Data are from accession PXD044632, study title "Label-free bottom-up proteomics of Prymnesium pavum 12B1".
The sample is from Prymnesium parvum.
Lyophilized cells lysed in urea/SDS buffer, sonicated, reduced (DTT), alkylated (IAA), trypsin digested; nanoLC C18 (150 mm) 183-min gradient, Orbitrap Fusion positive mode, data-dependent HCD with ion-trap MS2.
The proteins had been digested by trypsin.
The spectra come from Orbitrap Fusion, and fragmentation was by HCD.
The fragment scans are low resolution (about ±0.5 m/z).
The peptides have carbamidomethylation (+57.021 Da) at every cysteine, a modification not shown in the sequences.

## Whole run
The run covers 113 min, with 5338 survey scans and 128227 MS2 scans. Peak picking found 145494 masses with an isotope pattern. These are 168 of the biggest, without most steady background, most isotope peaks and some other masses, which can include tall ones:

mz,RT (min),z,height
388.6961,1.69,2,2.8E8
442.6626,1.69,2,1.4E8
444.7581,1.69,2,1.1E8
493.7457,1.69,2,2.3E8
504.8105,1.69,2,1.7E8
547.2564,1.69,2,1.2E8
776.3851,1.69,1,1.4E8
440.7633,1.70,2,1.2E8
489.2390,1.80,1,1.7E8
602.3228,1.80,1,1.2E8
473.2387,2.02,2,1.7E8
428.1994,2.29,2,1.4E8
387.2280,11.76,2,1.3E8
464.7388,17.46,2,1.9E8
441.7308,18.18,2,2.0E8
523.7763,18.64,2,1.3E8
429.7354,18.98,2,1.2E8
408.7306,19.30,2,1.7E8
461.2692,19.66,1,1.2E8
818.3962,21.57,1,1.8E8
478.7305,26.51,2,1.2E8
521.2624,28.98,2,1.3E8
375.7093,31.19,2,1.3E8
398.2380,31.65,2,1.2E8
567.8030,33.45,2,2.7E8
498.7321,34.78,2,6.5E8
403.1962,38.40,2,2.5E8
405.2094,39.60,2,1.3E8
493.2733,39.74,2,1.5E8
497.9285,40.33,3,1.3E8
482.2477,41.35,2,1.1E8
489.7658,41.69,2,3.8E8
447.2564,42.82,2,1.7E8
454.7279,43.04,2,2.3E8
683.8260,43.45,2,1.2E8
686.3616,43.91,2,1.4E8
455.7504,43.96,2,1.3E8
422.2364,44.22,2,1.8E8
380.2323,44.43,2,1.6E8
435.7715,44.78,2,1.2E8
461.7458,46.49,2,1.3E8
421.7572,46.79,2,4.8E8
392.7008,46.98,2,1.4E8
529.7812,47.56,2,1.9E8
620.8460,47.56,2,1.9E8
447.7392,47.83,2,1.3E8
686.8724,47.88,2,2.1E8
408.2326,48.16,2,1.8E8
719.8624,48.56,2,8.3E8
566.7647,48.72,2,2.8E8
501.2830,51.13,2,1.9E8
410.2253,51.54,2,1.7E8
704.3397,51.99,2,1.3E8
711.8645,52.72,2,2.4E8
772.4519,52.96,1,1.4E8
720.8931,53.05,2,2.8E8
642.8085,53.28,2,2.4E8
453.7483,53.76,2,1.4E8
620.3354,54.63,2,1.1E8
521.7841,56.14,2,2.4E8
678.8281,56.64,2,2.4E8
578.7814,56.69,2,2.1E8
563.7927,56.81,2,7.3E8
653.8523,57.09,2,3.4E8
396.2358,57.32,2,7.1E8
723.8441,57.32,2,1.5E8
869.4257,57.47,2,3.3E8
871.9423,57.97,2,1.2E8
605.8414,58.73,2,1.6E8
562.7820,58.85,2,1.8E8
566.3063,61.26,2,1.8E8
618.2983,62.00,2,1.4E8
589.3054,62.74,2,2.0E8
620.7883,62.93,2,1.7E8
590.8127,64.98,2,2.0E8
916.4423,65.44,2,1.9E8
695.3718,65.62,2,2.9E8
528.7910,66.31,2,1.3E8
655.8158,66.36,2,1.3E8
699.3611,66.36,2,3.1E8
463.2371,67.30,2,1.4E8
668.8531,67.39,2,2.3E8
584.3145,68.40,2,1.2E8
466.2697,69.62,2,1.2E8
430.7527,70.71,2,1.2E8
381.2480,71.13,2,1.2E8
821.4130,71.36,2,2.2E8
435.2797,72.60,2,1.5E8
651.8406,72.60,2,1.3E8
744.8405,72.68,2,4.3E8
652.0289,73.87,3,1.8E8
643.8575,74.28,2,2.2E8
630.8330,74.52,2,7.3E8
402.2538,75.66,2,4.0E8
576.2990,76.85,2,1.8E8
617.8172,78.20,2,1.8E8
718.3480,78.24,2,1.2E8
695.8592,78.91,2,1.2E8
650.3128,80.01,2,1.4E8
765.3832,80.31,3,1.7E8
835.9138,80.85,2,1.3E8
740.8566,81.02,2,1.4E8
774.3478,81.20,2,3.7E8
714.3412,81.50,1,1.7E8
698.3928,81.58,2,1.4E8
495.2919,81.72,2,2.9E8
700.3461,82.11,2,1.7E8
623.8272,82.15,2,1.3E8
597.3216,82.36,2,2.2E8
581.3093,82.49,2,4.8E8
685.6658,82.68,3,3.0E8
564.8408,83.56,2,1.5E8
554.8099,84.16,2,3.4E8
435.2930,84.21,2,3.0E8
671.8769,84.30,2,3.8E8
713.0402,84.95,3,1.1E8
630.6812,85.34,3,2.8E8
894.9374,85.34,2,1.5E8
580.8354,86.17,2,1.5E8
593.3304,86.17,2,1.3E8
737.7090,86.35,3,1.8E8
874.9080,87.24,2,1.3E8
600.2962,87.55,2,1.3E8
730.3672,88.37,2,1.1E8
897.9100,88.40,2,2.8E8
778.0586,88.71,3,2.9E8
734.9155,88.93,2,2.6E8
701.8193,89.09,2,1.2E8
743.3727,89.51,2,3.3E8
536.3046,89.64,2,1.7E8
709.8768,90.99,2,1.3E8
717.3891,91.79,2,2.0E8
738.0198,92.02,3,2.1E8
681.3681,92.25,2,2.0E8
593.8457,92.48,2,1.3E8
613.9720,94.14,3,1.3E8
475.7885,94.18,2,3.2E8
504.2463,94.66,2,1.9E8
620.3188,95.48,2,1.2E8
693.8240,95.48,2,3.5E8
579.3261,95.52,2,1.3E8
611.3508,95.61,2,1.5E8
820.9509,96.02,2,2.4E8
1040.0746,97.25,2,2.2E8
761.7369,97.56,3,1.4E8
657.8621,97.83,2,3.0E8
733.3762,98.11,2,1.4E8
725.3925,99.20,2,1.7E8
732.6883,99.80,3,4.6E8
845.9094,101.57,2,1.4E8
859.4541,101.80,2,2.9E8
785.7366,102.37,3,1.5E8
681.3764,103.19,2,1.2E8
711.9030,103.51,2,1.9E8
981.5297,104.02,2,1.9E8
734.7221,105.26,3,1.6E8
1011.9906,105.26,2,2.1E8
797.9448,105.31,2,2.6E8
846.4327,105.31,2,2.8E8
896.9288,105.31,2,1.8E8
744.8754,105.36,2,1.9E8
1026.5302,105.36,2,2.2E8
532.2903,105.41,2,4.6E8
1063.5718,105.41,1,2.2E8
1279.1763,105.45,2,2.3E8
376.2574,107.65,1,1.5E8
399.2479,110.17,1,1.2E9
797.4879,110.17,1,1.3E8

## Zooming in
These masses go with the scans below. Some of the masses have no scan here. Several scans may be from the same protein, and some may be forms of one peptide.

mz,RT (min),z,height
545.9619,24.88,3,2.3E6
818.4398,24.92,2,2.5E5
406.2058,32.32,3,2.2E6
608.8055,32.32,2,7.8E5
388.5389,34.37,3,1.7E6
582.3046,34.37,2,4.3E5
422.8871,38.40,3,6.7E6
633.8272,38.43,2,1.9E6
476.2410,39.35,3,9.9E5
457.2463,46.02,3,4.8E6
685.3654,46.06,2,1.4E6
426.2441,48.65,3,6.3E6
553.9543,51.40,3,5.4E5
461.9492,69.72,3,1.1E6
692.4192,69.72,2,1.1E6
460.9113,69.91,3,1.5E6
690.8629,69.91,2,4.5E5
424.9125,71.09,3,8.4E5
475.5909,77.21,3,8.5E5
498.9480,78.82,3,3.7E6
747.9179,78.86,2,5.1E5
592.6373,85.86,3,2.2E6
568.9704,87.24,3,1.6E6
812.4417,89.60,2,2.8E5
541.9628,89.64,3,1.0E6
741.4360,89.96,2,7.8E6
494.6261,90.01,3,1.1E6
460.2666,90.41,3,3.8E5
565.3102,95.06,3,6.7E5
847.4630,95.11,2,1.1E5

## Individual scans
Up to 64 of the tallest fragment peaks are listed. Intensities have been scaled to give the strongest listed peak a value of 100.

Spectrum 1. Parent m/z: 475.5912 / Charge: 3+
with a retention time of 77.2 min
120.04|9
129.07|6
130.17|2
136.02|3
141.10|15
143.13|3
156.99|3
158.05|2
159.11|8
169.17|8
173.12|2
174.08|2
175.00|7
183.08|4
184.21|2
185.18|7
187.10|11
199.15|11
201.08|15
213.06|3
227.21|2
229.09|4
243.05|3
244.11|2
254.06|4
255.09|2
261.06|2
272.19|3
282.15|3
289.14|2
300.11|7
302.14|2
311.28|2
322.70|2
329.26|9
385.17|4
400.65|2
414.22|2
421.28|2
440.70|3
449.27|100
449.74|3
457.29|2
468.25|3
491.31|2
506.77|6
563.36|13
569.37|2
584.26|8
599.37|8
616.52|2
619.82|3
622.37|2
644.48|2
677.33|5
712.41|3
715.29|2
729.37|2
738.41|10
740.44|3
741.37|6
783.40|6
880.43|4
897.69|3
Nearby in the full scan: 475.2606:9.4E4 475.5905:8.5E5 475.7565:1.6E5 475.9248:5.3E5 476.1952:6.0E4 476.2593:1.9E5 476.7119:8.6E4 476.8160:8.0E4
Assigned peaks:
159.11: a(2)+
169.17: b(2)-H2O+
175.00: y(1)+
187.10: b(2)+
272.19: a(3)+
282.15: b(3)-H2O+
300.11: b(3)+
329.26: y(3)+
449.27: y(8)++
468.25: y(4)-NH3+
506.77: y(9)++
563.36: y(10)++
599.37: y(5)-NH3+
619.82: y(11)++
677.33: y(12)++
729.37: y(6)+
897.69: y(8)+
Best hit: ADILDPALMRPGR
Match confidence: 99%
Source protein: AAA+ ATPase domain-containing protein (AB1Y20_008392, A0AB34ITP7)

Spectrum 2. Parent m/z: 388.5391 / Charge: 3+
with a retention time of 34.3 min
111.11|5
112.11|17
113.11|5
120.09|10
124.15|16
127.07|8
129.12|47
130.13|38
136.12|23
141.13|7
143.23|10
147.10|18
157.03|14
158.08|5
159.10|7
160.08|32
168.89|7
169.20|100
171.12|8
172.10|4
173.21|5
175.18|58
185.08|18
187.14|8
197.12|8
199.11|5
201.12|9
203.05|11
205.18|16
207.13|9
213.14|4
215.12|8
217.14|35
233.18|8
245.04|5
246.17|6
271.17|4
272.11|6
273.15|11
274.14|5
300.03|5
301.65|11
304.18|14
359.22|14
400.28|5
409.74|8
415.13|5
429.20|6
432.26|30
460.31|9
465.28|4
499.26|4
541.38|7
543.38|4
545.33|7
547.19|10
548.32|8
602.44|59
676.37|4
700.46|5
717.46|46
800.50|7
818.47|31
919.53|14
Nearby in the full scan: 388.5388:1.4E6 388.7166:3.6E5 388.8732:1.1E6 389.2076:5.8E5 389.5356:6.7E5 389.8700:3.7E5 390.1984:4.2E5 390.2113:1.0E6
Assigned peaks:
175.18: y(1)+
217.14: a(2)+
245.04: b(2)+
304.18: y(2)+
359.22: y(6)++
409.74: y(7)++
429.20: b(4)-H2O+
432.26: y(3)+
460.31: y(8)++
545.33: y(4)+
602.44: y(5)+
717.46: y(6)+
800.50: y(7)-H2O+
818.47: y(7)+
919.53: y(8)+
Best hit: LMTTDGLKER
Match confidence: 99%
Source protein: Sugar phosphate transporter domain-containing protein (AB1Y20_005503, A0AB34J6Q9)

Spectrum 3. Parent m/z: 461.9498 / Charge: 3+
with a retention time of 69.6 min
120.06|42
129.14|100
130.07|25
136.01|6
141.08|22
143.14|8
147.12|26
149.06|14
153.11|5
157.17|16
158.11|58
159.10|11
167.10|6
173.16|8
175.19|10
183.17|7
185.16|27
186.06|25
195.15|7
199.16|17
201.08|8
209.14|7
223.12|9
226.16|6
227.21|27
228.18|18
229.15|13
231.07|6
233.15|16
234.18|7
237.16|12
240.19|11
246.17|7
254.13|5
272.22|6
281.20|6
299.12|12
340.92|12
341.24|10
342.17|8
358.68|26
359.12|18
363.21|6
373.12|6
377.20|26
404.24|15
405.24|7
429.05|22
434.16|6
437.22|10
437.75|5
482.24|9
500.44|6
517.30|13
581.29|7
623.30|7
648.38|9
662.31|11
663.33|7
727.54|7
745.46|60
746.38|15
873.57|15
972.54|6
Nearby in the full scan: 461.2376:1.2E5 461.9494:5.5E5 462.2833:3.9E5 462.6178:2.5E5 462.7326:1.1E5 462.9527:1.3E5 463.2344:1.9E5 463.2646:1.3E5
Assigned peaks:
129.14: y(1)-H2O+
147.12: y(1)+
158.11: a(2)+
246.17: y(2)+
281.20: b(3)-H2O+
299.12: b(3)+
373.12: y(7)++
404.24: y(4)+
434.16: b(8)++
437.22: y(8)++
482.24: b(9)-NH3++ or b(9)-H2O++
517.30: y(5)+
648.38: y(6)+
745.46: y(7)+
746.38: y(7)+ M+1
873.57: y(8)+
972.54: y(9)+
Best hit: NALLVKPMLGTVK
Match confidence: 99%
Source protein: Uncharacterized protein (AB1Y20_002560, A0AB34JB72)

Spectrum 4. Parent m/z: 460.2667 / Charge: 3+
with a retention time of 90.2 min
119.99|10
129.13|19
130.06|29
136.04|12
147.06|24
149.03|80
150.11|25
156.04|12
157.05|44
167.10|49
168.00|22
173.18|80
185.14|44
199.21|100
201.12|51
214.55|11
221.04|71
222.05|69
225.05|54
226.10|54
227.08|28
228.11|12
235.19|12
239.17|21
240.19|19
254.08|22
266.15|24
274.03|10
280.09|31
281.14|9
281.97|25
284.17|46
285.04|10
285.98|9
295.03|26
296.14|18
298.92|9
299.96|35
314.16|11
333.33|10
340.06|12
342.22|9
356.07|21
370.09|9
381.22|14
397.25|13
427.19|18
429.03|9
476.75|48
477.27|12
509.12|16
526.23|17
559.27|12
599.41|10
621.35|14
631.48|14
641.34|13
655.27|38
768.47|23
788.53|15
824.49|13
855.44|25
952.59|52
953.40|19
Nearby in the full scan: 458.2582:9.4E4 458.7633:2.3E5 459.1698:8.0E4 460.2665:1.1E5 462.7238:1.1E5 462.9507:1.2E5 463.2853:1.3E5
Assigned peaks:
130.06: y(1)-NH3+
147.06: y(1)+
199.21: a(2)+ or y(3)++
266.15: y(2)-H2O+
284.17: y(2)+
314.16: b(3)+
397.25: y(3)+
427.19: b(4)+ or b(8)++
476.75: y(8)++
526.23: y(4)+
655.27: y(5)+
768.47: y(6)+
855.44: y(7)+
952.59: y(8)+
953.40: y(8)+ M+1
Best hit: LLSLPSLEELHK
Match confidence: 99%
Source protein: DNA damage-binding protein 1 (AB1Y20_020120, A0AB34JTS6)

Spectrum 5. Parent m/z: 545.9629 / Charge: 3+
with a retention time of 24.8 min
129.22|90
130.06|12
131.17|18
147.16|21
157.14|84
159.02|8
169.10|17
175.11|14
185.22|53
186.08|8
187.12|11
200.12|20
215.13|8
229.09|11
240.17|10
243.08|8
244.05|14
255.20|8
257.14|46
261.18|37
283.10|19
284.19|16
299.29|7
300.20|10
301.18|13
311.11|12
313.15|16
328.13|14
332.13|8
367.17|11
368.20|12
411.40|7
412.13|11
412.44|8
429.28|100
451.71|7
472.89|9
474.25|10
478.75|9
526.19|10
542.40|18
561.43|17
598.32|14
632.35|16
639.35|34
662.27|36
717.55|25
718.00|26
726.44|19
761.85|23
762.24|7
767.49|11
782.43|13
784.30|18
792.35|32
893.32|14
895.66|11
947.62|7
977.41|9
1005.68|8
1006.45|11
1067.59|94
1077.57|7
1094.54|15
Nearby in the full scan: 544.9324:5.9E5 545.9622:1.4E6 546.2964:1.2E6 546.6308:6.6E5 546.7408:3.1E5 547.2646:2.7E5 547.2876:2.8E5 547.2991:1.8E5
Assigned peaks:
129.22: y(1)-H2O+
131.17: y(2)++
147.16: y(1)+
157.14: a(2)+
185.22: b(2)+
215.13: y(4)++
243.08: y(2)-H2O+
261.18: y(2)+
313.15: b(3)+
332.13: y(3)+
411.40: y(4)-H2O+
429.28: y(4)+
542.40: y(5)+
598.32: y(12)++
662.27: y(14)++
717.55: y(15)-H2O++
726.44: y(15)++
761.85: y(16)++
767.49: y(8)-NH3+
1067.59: y(11)+
1077.57: b(12)-NH3+
1094.54: b(12)+
Best hit: IAQGAKPGEGGQLPANK
Match confidence: 99%
Source protein: glutamate synthase (ferredoxin) (AB1Y20_015122, A0AB34JWX6)

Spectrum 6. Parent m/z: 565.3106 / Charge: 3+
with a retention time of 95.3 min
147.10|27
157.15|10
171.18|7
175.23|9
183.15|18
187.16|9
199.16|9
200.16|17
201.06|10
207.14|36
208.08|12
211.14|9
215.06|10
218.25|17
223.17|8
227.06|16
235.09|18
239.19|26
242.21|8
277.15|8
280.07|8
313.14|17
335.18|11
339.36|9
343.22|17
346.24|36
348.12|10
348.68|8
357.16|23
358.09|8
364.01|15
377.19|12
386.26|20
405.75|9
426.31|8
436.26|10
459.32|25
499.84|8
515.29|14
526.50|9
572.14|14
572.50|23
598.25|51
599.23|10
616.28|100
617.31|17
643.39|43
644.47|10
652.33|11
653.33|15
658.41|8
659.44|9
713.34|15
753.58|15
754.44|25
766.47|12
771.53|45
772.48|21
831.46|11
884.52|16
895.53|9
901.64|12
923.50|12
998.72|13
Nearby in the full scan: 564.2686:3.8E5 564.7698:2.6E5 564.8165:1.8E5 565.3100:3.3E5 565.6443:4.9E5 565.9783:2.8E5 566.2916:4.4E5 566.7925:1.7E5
Assigned peaks:
147.10: y(1)+
200.16: y(2)-H2O+
211.14: a(2)+
218.25: y(2)+
239.19: b(2)+
346.24: y(4)+
357.16: b(6)++
386.26: b(3)+ or y(8)++
405.75: b(7)++
459.32: y(5)+
515.29: b(4)+
526.50: b(9)++
572.50: y(6)+
598.25: b(5)-H2O+
599.23: b(5)-H2O+ M+1
616.28: b(5)+
617.31: b(5)+ M+1
643.39: y(7)+
644.47: y(7)+ M+1
713.34: b(6)+
754.44: y(8)-NH3+
771.53: y(8)+
772.48: y(8)+ M+1
884.52: y(9)+
923.50: b(8)+
Best hit: THFETPPIQALLGAAK
Match confidence: 99%
Source protein: Adenosine kinase (AB1Y20_022807, A0AB34JEE0)

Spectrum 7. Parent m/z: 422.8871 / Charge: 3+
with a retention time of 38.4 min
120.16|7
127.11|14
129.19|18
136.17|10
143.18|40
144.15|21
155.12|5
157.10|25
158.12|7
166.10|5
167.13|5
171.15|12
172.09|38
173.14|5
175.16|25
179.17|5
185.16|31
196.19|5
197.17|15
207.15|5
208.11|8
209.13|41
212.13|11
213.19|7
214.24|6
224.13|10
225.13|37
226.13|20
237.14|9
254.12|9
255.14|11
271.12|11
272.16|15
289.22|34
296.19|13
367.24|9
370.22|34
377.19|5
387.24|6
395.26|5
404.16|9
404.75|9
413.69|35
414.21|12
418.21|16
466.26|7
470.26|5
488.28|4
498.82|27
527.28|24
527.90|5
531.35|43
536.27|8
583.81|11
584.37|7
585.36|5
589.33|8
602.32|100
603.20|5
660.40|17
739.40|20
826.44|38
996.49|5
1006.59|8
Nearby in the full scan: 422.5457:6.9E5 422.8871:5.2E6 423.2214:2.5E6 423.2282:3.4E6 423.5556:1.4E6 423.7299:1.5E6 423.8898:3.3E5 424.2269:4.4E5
Assigned peaks:
155.12: b(2)-NH3+
157.10: y(1)-H2O+
172.09: b(2)+
175.16: y(1)+
254.12: b(3)-NH3+
271.12: b(3)+
272.16: y(2)-NH3+
289.22: y(2)+
370.22: y(6)++
404.75: y(7)-H2O++
413.69: y(7)++
418.21: y(3)+
470.26: y(8)++
498.82: y(9)++
531.35: y(4)+
584.37: y(5)-H2O+
602.32: y(5)+
603.20: y(5)+ M+1
739.40: y(6)+
826.44: y(7)+
996.49: y(9)+
Best hit: NGVGISHALENR
Match confidence: 99%
Source protein: argininosuccinate synthase (AB1Y20_014531, A0AB34IC99)

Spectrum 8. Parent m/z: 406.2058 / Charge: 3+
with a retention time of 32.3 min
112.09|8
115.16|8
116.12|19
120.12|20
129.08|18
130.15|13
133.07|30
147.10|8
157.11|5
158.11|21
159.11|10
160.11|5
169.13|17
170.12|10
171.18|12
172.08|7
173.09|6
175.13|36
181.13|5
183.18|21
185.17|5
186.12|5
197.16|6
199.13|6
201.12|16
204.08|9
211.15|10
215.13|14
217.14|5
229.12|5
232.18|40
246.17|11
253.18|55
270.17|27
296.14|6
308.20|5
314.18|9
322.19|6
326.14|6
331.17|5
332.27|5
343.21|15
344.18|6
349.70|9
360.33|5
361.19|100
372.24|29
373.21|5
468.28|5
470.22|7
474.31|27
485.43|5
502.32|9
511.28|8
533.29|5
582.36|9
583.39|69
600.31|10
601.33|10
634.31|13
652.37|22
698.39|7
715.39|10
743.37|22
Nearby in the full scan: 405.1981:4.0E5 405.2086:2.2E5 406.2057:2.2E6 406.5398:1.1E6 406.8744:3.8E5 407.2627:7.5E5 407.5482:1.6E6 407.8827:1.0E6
Assigned peaks:
157.11: y(1)-H2O+
158.11: y(1)-NH3+
175.13: y(1)+
181.13: y(3)++
215.13: y(2)-NH3+
232.18: y(2)+
253.18: b(2)-NH3+
270.17: b(2)+
343.21: y(3)-H2O+
361.19: y(3)+
372.24: b(6)++
468.28: b(4)+
474.31: y(4)+
583.39: b(5)+
634.31: y(5)+
743.37: b(6)+
Best hit: IRPTDCIEGR
Match confidence: 99%
Source protein: glutamate synthase (ferredoxin) (AB1Y20_015122, A0AB34JWX6)

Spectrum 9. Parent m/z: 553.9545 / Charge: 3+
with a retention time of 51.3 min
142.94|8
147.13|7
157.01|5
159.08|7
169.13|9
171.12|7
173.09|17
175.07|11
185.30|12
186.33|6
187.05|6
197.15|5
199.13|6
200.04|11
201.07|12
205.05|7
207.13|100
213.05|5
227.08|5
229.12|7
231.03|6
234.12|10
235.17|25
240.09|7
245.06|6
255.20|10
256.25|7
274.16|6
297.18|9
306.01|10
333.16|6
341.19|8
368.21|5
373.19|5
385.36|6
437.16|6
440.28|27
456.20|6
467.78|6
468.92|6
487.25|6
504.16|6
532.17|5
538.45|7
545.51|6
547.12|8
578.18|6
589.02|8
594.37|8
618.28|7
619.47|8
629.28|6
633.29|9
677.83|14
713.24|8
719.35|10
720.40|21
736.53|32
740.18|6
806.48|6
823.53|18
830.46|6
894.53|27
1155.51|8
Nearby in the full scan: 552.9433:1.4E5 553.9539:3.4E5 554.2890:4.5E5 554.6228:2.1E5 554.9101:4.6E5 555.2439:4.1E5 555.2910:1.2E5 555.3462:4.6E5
Assigned peaks:
175.07: y(1)+
207.13: a(2)+
235.17: b(2)+
255.20: y(2)-NH3+
306.01: b(3)+
440.28: y(4)+
487.25: b(5)-H2O+
547.12: b(11)++
619.47: b(6)+
633.29: y(12)-H2O++
677.83: y(13)++
719.35: y(7)-NH3+
736.53: y(7)+
823.53: y(8)+
894.53: y(9)+
1155.51: y(11)+
Best hit: SFAAQNFASPAKPAPR
Match confidence: 99%
Source protein: Proteophosphoglycan ppg4 (AB1Y20_007543, A0AB34IXA5)

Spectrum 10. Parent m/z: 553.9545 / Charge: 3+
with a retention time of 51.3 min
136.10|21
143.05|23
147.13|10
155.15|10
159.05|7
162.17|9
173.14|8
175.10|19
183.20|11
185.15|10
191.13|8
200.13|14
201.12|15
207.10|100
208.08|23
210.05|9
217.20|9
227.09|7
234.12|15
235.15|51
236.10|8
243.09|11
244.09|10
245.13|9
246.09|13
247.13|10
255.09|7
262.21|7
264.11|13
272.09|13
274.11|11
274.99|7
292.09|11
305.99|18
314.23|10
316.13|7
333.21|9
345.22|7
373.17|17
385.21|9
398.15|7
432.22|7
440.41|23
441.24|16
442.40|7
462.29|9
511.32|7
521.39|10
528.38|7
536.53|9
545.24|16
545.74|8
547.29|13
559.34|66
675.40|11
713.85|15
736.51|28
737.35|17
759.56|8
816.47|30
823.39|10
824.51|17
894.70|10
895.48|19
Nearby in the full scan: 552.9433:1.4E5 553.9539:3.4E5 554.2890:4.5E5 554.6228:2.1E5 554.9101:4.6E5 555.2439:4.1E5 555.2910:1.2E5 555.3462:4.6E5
Same precursor as scan 9 and at about the same time. Shared peaks include scan 9's b(2)+, b(3)+, y(1)+, y(4)+, y(7)+, y(8)+ and y(9)+.
Assigned peaks:
175.10: y(1)+
207.10: a(2)+
217.20: b(2)-H2O+
235.15: b(2)+
255.09: y(2)-NH3+
272.09: y(2)+
305.99: b(3)+
440.41: y(4)+
511.32: b(10)++
521.39: y(10)++
736.51: y(7)+
737.35: y(7)+ M+1
823.39: y(8)+
894.70: y(9)+
Best hit: SFAAQNFASPAKPAPR
Match confidence: 99%
Source protein: Proteophosphoglycan ppg4 (AB1Y20_007543, A0AB34IXA5)

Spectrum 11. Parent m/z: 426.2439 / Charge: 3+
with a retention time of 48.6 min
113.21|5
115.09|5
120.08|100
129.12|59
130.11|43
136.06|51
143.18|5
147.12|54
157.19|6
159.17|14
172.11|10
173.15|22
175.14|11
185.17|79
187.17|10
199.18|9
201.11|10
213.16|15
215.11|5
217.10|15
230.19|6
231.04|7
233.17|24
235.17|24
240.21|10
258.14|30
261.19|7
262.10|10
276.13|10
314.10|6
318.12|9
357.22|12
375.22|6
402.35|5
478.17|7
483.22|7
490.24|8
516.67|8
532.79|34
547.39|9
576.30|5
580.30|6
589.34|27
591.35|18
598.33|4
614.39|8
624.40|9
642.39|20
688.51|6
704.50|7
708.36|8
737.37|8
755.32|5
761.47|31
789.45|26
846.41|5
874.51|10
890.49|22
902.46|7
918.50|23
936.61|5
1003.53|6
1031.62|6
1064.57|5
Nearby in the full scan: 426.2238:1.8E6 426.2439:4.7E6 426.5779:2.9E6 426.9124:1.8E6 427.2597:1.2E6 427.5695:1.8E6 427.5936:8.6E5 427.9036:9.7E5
Assigned peaks:
120.08: immonium F
129.12: y(1)-H2O+
147.12: y(1)+
185.17: a(2)+
213.16: b(2)+
258.14: y(2)-H2O+
276.13: y(2)+
314.10: b(3)+
375.22: b(7)-H2O++
532.79: y(9)++
580.30: y(10)-H2O++
589.34: y(10)++
708.36: y(6)+
846.41: y(7)-H2O+
1064.57: y(9)+
Best hit: VITVRPTSFEK
Match confidence: 99%
Source protein: Electron transfer flavoprotein subunit alpha (AB1Y20_009893, A0AB34K792)

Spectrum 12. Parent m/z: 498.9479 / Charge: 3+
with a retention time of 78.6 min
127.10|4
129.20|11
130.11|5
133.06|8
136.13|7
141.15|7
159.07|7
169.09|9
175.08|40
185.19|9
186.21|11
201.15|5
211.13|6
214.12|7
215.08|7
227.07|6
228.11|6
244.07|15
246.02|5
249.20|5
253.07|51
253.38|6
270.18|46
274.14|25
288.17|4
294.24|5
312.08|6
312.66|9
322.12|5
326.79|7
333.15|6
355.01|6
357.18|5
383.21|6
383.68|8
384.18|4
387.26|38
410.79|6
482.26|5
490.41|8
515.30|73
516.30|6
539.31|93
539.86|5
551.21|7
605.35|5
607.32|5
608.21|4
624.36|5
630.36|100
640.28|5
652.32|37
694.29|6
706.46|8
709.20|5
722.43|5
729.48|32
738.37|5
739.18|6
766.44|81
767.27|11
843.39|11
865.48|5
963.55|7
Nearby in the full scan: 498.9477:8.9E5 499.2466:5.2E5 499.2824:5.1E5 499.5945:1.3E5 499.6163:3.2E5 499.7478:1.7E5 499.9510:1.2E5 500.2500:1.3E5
Assigned peaks:
175.08: y(1)+
270.18: b(2)+
274.14: y(2)+
326.79: b(6)++
383.68: b(7)++
387.26: y(3)+
515.30: y(4)+
516.30: y(4)+ M+1
539.31: b(5)+
630.36: y(5)+
652.32: b(6)+
729.48: y(6)+
766.44: b(7)+
767.27: b(7)+ M+1
843.39: y(7)+
865.48: b(8)+
Best hit: IRPGDLNVDQLVR
Match confidence: 99%
Source protein: MPN domain-containing protein (AB1Y20_014962, A0AB34JZB1)

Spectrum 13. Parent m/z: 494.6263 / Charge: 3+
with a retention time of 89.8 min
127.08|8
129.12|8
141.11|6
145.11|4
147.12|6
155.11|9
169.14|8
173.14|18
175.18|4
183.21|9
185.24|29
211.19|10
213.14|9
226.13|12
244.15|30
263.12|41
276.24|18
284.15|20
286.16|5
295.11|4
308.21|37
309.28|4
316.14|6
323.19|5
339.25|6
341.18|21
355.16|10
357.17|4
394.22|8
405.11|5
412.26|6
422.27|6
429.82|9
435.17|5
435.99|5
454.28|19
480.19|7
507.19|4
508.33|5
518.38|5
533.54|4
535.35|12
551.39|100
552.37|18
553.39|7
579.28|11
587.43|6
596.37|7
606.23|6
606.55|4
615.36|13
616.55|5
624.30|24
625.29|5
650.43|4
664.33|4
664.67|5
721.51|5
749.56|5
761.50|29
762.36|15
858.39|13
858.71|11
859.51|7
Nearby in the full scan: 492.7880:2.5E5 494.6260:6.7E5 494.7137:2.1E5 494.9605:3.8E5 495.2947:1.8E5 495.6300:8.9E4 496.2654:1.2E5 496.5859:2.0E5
Assigned peaks:
129.12: y(1)-H2O+
147.12: y(1)+
185.24: a(2)+
213.14: b(2)+
226.13: y(2)-H2O+
244.15: y(2)+
276.24: y(5)++
357.17: y(3)+
429.82: y(8)++
454.28: y(4)+
535.35: b(6)-H2O+
551.39: y(5)+
552.37: y(5)+ M+1
624.30: b(7)+
625.29: b(7)+ M+1
664.33: y(6)+
721.51: b(8)+
761.50: y(7)+
762.36: y(7)+ M+1
858.39: y(8)+
Best hit: VLGPADAPPLPPLPK
Match confidence: 99%
Source protein: Nitrate reductase (AB1Y20_022761, A0AB34JHZ0)

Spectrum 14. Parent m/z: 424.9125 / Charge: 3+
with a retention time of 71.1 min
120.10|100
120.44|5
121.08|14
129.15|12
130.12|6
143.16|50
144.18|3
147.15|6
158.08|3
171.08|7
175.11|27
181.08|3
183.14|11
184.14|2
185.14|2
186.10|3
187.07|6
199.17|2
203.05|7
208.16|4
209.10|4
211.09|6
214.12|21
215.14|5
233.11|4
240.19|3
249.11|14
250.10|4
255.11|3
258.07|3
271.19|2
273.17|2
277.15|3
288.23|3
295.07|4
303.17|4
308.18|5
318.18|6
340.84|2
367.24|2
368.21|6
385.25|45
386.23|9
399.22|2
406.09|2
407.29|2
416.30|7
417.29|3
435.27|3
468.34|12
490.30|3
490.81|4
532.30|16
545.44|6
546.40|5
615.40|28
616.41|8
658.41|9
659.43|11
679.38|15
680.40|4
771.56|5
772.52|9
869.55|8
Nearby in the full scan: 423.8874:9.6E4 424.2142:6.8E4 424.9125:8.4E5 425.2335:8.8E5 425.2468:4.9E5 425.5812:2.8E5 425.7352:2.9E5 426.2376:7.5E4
Assigned peaks:
120.10: immonium F
158.08: y(1)-NH3+
175.11: y(1)+
249.11: a(2)+
277.15: b(2)+
303.17: y(2)+
308.18: b(5)++
416.30: y(3)+
545.44: y(4)+
615.40: b(5)+
616.41: b(5)+ M+1
658.41: y(5)+
771.56: y(6)+
Best hit: FEQPLLELKR
Match confidence: 99%
Source protein: Peptidase M16C associated domain-containing protein (AB1Y20_010073, A0AB34K3E1)

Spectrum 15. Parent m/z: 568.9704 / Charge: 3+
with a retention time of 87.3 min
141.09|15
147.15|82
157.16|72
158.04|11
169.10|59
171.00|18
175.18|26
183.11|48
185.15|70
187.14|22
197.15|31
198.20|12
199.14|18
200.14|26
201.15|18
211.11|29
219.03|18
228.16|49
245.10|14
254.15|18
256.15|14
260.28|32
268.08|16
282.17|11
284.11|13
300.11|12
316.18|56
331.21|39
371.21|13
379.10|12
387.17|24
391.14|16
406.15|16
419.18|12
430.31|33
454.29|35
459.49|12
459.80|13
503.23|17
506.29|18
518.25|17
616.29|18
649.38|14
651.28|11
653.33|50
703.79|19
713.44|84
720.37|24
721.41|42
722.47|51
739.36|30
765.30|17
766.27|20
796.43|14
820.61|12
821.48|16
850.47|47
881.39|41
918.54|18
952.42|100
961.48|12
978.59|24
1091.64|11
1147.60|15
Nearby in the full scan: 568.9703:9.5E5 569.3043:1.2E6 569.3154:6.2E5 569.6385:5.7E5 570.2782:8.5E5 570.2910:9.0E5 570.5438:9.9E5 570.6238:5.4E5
Assigned peaks:
147.15: y(1)+
200.14: a(2)+
211.11: b(2)-NH3+
228.16: b(2)+
260.28: y(2)+
282.17: b(3)-NH3+
331.21: y(3)+
419.18: b(8)-H2O++
430.31: y(4)+
616.29: y(5)+
703.79: y(12)++
713.44: y(6)+
739.36: y(13)++
796.43: y(14)++
850.47: y(7)+
978.59: y(8)+
1091.64: y(9)+
Best hit: LNADEALQHPWVALK
Match confidence: 99%
Source protein: Calmodulin (AB1Y20_021882, A0AB34JEC8)

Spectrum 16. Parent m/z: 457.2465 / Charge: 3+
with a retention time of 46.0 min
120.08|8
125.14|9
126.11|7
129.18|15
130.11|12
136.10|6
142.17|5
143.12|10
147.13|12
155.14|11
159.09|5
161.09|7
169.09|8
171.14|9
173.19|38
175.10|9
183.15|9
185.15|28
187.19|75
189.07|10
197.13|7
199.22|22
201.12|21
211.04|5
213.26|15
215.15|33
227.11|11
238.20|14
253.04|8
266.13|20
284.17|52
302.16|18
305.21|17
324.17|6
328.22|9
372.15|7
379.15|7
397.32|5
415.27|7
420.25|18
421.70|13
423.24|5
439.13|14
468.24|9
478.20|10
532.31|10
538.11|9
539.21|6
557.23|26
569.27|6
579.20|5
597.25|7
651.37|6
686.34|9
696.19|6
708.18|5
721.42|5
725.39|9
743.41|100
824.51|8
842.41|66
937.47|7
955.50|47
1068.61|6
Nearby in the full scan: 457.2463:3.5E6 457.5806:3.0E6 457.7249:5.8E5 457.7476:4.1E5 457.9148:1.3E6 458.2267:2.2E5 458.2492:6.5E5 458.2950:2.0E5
Assigned peaks:
129.18: y(1)-H2O+
147.13: y(1)+
173.19: a(2)+
183.15: b(2)-H2O+
201.12: b(2)+
284.17: b(3)-H2O+
302.16: b(3)+
305.21: y(3)+
372.15: y(7)++
397.32: b(4)-H2O+
415.27: b(4)+
420.25: y(4)+
421.70: y(8)++
478.20: y(9)++
557.23: y(5)+
686.34: y(6)+
743.41: y(7)+
842.41: y(8)+
937.47: y(9)-H2O+
955.50: y(9)+
1068.61: y(10)+
Best hit: LSTILVGEHDGTK
Match confidence: 99%
Source protein: Electron transfer flavoprotein subunit alpha (AB1Y20_009893, A0AB34K792)

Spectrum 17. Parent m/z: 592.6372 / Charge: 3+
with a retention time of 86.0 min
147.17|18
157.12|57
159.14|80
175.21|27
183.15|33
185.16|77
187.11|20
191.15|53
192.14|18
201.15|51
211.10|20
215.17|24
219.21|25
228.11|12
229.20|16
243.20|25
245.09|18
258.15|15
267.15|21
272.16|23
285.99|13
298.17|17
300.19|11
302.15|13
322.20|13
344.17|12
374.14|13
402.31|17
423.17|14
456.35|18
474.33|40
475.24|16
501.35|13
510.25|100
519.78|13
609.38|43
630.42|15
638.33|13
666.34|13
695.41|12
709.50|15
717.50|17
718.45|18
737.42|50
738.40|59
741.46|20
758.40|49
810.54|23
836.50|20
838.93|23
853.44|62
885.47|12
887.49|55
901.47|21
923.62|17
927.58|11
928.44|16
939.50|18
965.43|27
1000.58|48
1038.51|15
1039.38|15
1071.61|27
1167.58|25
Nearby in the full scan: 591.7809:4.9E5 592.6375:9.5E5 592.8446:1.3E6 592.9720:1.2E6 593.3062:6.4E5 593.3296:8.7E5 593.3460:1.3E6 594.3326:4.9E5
Assigned peaks:
157.12: y(1)-H2O+
159.14: immonium W
175.21: y(1)+
201.15: a(2)+
211.10: b(2)-H2O+
272.16: a(3)+
300.19: b(3)+
322.20: y(2)+
423.17: y(3)+
456.35: b(4)+
510.25: y(4)+
519.78: b(9)++
609.38: y(5)+
666.34: b(6)+
737.42: b(7)+
738.40: y(6)+
838.93: y(14)++
853.44: y(7)+
923.62: b(8)+
1038.51: b(9)+
1167.58: b(10)+
Best hit: VEARPLAWDEVSTFR
Match confidence: 99%
Source protein: Branched-chain-amino-acid transaminase (AB1Y20_004590, A0AB34IZP2)

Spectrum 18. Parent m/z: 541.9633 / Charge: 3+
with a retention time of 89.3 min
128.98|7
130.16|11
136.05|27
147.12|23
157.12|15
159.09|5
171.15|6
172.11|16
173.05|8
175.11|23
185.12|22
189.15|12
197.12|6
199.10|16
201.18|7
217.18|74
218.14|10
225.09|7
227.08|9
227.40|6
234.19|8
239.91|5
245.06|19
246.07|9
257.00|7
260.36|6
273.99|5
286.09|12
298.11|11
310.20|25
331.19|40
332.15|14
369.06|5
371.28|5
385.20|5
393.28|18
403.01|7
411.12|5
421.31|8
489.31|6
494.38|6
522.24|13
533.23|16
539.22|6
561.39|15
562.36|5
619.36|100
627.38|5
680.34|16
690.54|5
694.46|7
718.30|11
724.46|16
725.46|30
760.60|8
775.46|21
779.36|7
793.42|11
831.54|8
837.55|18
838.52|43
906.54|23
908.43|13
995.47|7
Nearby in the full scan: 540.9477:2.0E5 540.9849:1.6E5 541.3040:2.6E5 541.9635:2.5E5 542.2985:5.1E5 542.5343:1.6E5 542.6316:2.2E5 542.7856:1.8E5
Assigned peaks:
157.12: y(1)-H2O+
171.15: a(2)+
175.11: y(1)+
197.12: y(3)++
199.10: b(2)+
310.20: y(5)++
393.28: y(3)+
522.24: y(4)+
619.36: y(5)+
694.46: b(7)+
718.30: y(6)+
725.46: b(14)++
775.46: b(8)-H2O+
793.42: b(8)+
831.54: y(7)+
906.54: b(9)+
Best hit: TPAHSLSVLVPEAFR
Match confidence: 99%
Source protein: glutamate synthase (ferredoxin) (AB1Y20_015122, A0AB34JWX6)

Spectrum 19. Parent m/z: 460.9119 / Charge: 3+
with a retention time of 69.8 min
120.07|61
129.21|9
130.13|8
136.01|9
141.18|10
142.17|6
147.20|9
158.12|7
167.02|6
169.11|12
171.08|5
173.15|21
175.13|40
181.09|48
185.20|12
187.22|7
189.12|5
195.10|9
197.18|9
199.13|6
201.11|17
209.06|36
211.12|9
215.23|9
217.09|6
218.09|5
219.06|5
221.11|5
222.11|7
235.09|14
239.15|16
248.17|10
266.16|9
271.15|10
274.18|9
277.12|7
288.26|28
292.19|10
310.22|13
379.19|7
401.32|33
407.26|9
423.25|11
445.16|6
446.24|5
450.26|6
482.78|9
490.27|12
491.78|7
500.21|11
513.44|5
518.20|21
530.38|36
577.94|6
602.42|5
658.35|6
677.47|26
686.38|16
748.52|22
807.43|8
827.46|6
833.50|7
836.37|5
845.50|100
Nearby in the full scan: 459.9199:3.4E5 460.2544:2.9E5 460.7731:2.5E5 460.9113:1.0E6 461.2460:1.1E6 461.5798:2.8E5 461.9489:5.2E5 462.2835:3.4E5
Assigned peaks:
120.07: immonium F
158.12: y(1)-NH3+
175.13: y(1)+
199.13: a(2)+
209.06: b(2)-H2O+
288.26: y(2)+
401.32: y(3)+
423.25: y(7)++
491.78: y(8)++
513.44: y(4)-NH3+
518.20: b(5)-H2O+
530.38: y(4)+
577.94: y(10)++
677.47: y(5)+
686.38: b(7)-H2O+
748.52: y(6)+
833.50: b(8)-H2O+
845.50: y(7)+
Best hit: EPATHPAFELLR
Match confidence: 99%
Source protein: Peptidase M16C associated domain-containing protein (AB1Y20_010073, A0AB34K3E1)

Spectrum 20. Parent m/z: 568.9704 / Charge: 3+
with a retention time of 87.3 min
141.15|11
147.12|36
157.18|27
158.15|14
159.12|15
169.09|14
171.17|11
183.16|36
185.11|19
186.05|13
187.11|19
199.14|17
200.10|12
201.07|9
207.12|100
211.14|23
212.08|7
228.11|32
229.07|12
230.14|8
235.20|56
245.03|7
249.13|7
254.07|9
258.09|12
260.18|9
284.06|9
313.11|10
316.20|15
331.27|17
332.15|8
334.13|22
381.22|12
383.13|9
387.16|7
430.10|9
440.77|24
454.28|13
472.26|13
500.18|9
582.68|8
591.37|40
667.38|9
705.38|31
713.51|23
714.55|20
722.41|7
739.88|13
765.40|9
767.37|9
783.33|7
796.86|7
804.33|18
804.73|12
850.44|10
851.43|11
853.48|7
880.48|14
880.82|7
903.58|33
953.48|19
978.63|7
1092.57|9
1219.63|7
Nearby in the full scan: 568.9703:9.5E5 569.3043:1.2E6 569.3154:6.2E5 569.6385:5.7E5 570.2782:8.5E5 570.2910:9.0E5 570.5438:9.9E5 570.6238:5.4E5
The same precursor as scan 15 and at about the same time. Recurring here: that scan's y(1)+, y(2)+, y(3)+, y(4)+, y(6)+, y(7)+, y(8)+ and y(14)++.
Assigned peaks:
147.12: y(1)+
159.12: immonium W
211.14: b(2)-NH3+
228.11: b(2)+
260.18: y(2)+
331.27: y(3)+
430.10: y(4)+
713.51: y(6)+
739.88: y(13)++
796.86: y(14)++
850.44: y(7)+
978.63: y(8)+
Best hit: LNADEALQHPWVALK
Match confidence: 99%
Source protein: Calmodulin (AB1Y20_021882, A0AB34JEC8)

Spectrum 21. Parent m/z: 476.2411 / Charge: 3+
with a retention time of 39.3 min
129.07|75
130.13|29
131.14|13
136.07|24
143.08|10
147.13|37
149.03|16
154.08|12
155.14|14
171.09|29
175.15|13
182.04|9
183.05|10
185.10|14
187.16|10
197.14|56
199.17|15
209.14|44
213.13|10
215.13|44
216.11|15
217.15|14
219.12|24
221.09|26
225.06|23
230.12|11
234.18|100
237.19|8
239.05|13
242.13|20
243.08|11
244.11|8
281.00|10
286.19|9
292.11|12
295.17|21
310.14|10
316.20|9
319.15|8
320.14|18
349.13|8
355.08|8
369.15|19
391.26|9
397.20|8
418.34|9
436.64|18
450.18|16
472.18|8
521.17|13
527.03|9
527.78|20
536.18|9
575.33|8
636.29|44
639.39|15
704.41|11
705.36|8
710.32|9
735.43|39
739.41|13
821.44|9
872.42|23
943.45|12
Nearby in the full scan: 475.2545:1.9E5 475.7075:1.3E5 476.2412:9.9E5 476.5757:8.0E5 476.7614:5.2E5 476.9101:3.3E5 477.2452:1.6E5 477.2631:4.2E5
Assigned peaks:
129.07: y(1)-H2O+
147.13: y(1)+
175.15: y(3)++
215.13: a(2)+
234.18: y(2)+
349.13: y(3)+
436.64: y(8)++
450.18: y(4)+
472.18: y(9)++
521.17: y(5)+
536.18: y(10)++
636.29: y(6)+
735.43: y(7)+
872.42: y(8)+
943.45: y(9)+
Best hit: ELIQAHVDATDSK
Match confidence: 99%
Source protein: glutamate synthase (ferredoxin) (AB1Y20_015122, A0AB34JWX6)

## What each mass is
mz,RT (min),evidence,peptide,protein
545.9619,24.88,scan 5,IAQGAKPGEGGQLPANK,glutamate synthase (ferredoxin) (A0AB34JWX6)
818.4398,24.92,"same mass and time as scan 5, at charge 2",IAQGAKPGEGGQLPANK,glutamate synthase (ferredoxin) (A0AB34JWX6)
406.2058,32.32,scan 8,IRPTDCIEGR,glutamate synthase (ferredoxin) (A0AB34JWX6)
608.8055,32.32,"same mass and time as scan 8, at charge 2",IRPTDCIEGR,glutamate synthase (ferredoxin) (A0AB34JWX6)
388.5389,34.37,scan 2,LMTTDGLKER,Sugar phosphate transporter domain-containing protein (A0AB34J6Q9)
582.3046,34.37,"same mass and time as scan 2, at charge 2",LMTTDGLKER,Sugar phosphate transporter domain-containing protein (A0AB34J6Q9)
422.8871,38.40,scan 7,NGVGISHALENR,argininosuccinate synthase (A0AB34IC99)
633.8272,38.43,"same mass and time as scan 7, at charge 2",NGVGISHALENR,argininosuccinate synthase (A0AB34IC99)
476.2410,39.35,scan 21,ELIQAHVDATDSK,glutamate synthase (ferredoxin) (A0AB34JWX6)
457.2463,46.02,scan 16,LSTILVGEHDGTK,Electron transfer flavoprotein subunit alpha (A0AB34K792)
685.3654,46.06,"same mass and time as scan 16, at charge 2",LSTILVGEHDGTK,Electron transfer flavoprotein subunit alpha (A0AB34K792)
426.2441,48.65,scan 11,VITVRPTSFEK,Electron transfer flavoprotein subunit alpha (A0AB34K792)
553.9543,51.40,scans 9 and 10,SFAAQNFASPAKPAPR,Proteophosphoglycan ppg4 (A0AB34IXA5)
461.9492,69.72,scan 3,NALLVKPMLGTVK,Uncharacterized protein (A0AB34JB72)
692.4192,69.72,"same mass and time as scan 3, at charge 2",NALLVKPMLGTVK,Uncharacterized protein (A0AB34JB72)
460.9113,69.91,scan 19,EPATHPAFELLR,Peptidase M16C associated domain-containing protein (A0AB34K3E1)
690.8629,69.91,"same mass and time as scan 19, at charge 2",EPATHPAFELLR,Peptidase M16C associated domain-containing protein (A0AB34K3E1)
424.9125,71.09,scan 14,FEQPLLELKR,Peptidase M16C associated domain-containing protein (A0AB34K3E1)
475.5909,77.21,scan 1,ADILDPALMRPGR,AAA+ ATPase domain-containing protein (A0AB34ITP7)
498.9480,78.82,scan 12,IRPGDLNVDQLVR,MPN domain-containing protein (A0AB34JZB1)
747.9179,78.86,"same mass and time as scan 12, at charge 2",IRPGDLNVDQLVR,MPN domain-containing protein (A0AB34JZB1)
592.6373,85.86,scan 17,VEARPLAWDEVSTFR,Branched-chain-amino-acid transaminase (A0AB34IZP2)
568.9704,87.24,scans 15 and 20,LNADEALQHPWVALK,Calmodulin (A0AB34JEC8)
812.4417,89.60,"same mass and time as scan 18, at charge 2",TPAHSLSVLVPEAFR,glutamate synthase (ferredoxin) (A0AB34JWX6)
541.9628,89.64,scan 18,TPAHSLSVLVPEAFR,glutamate synthase (ferredoxin) (A0AB34JWX6)
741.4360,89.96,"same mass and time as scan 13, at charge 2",VLGPADAPPLPPLPK,Nitrate reductase (A0AB34JHZ0)
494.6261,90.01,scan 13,VLGPADAPPLPPLPK,Nitrate reductase (A0AB34JHZ0)
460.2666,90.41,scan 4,LLSLPSLEELHK,DNA damage-binding protein 1 (A0AB34JTS6)
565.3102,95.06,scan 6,THFETPPIQALLGAAK,Adenosine kinase (A0AB34JEE0)
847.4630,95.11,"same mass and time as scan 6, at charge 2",THFETPPIQALLGAAK,Adenosine kinase (A0AB34JEE0)

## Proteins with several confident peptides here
- Scans 5, 8, 18 and 21: 4 peptides of glutamate synthase (ferredoxin) (AB1Y20_015122, A0AB34JWX6). These scans cover residues 353-367, 1029-1045, 1408-1417 and 1532-1544 of its 1612 residues.
- Scans 11 and 16: 2 peptides of Electron transfer flavoprotein subunit alpha (AB1Y20_009893, A0AB34K792). These scans cover residues 10-22 and 154-164 of its 322 residues.
- Scans 14 and 19: 2 peptides of Peptidase M16C associated domain-containing protein (AB1Y20_010073, A0AB34K3E1). These scans cover residues 60-71 and 487-496 of its 1050 residues.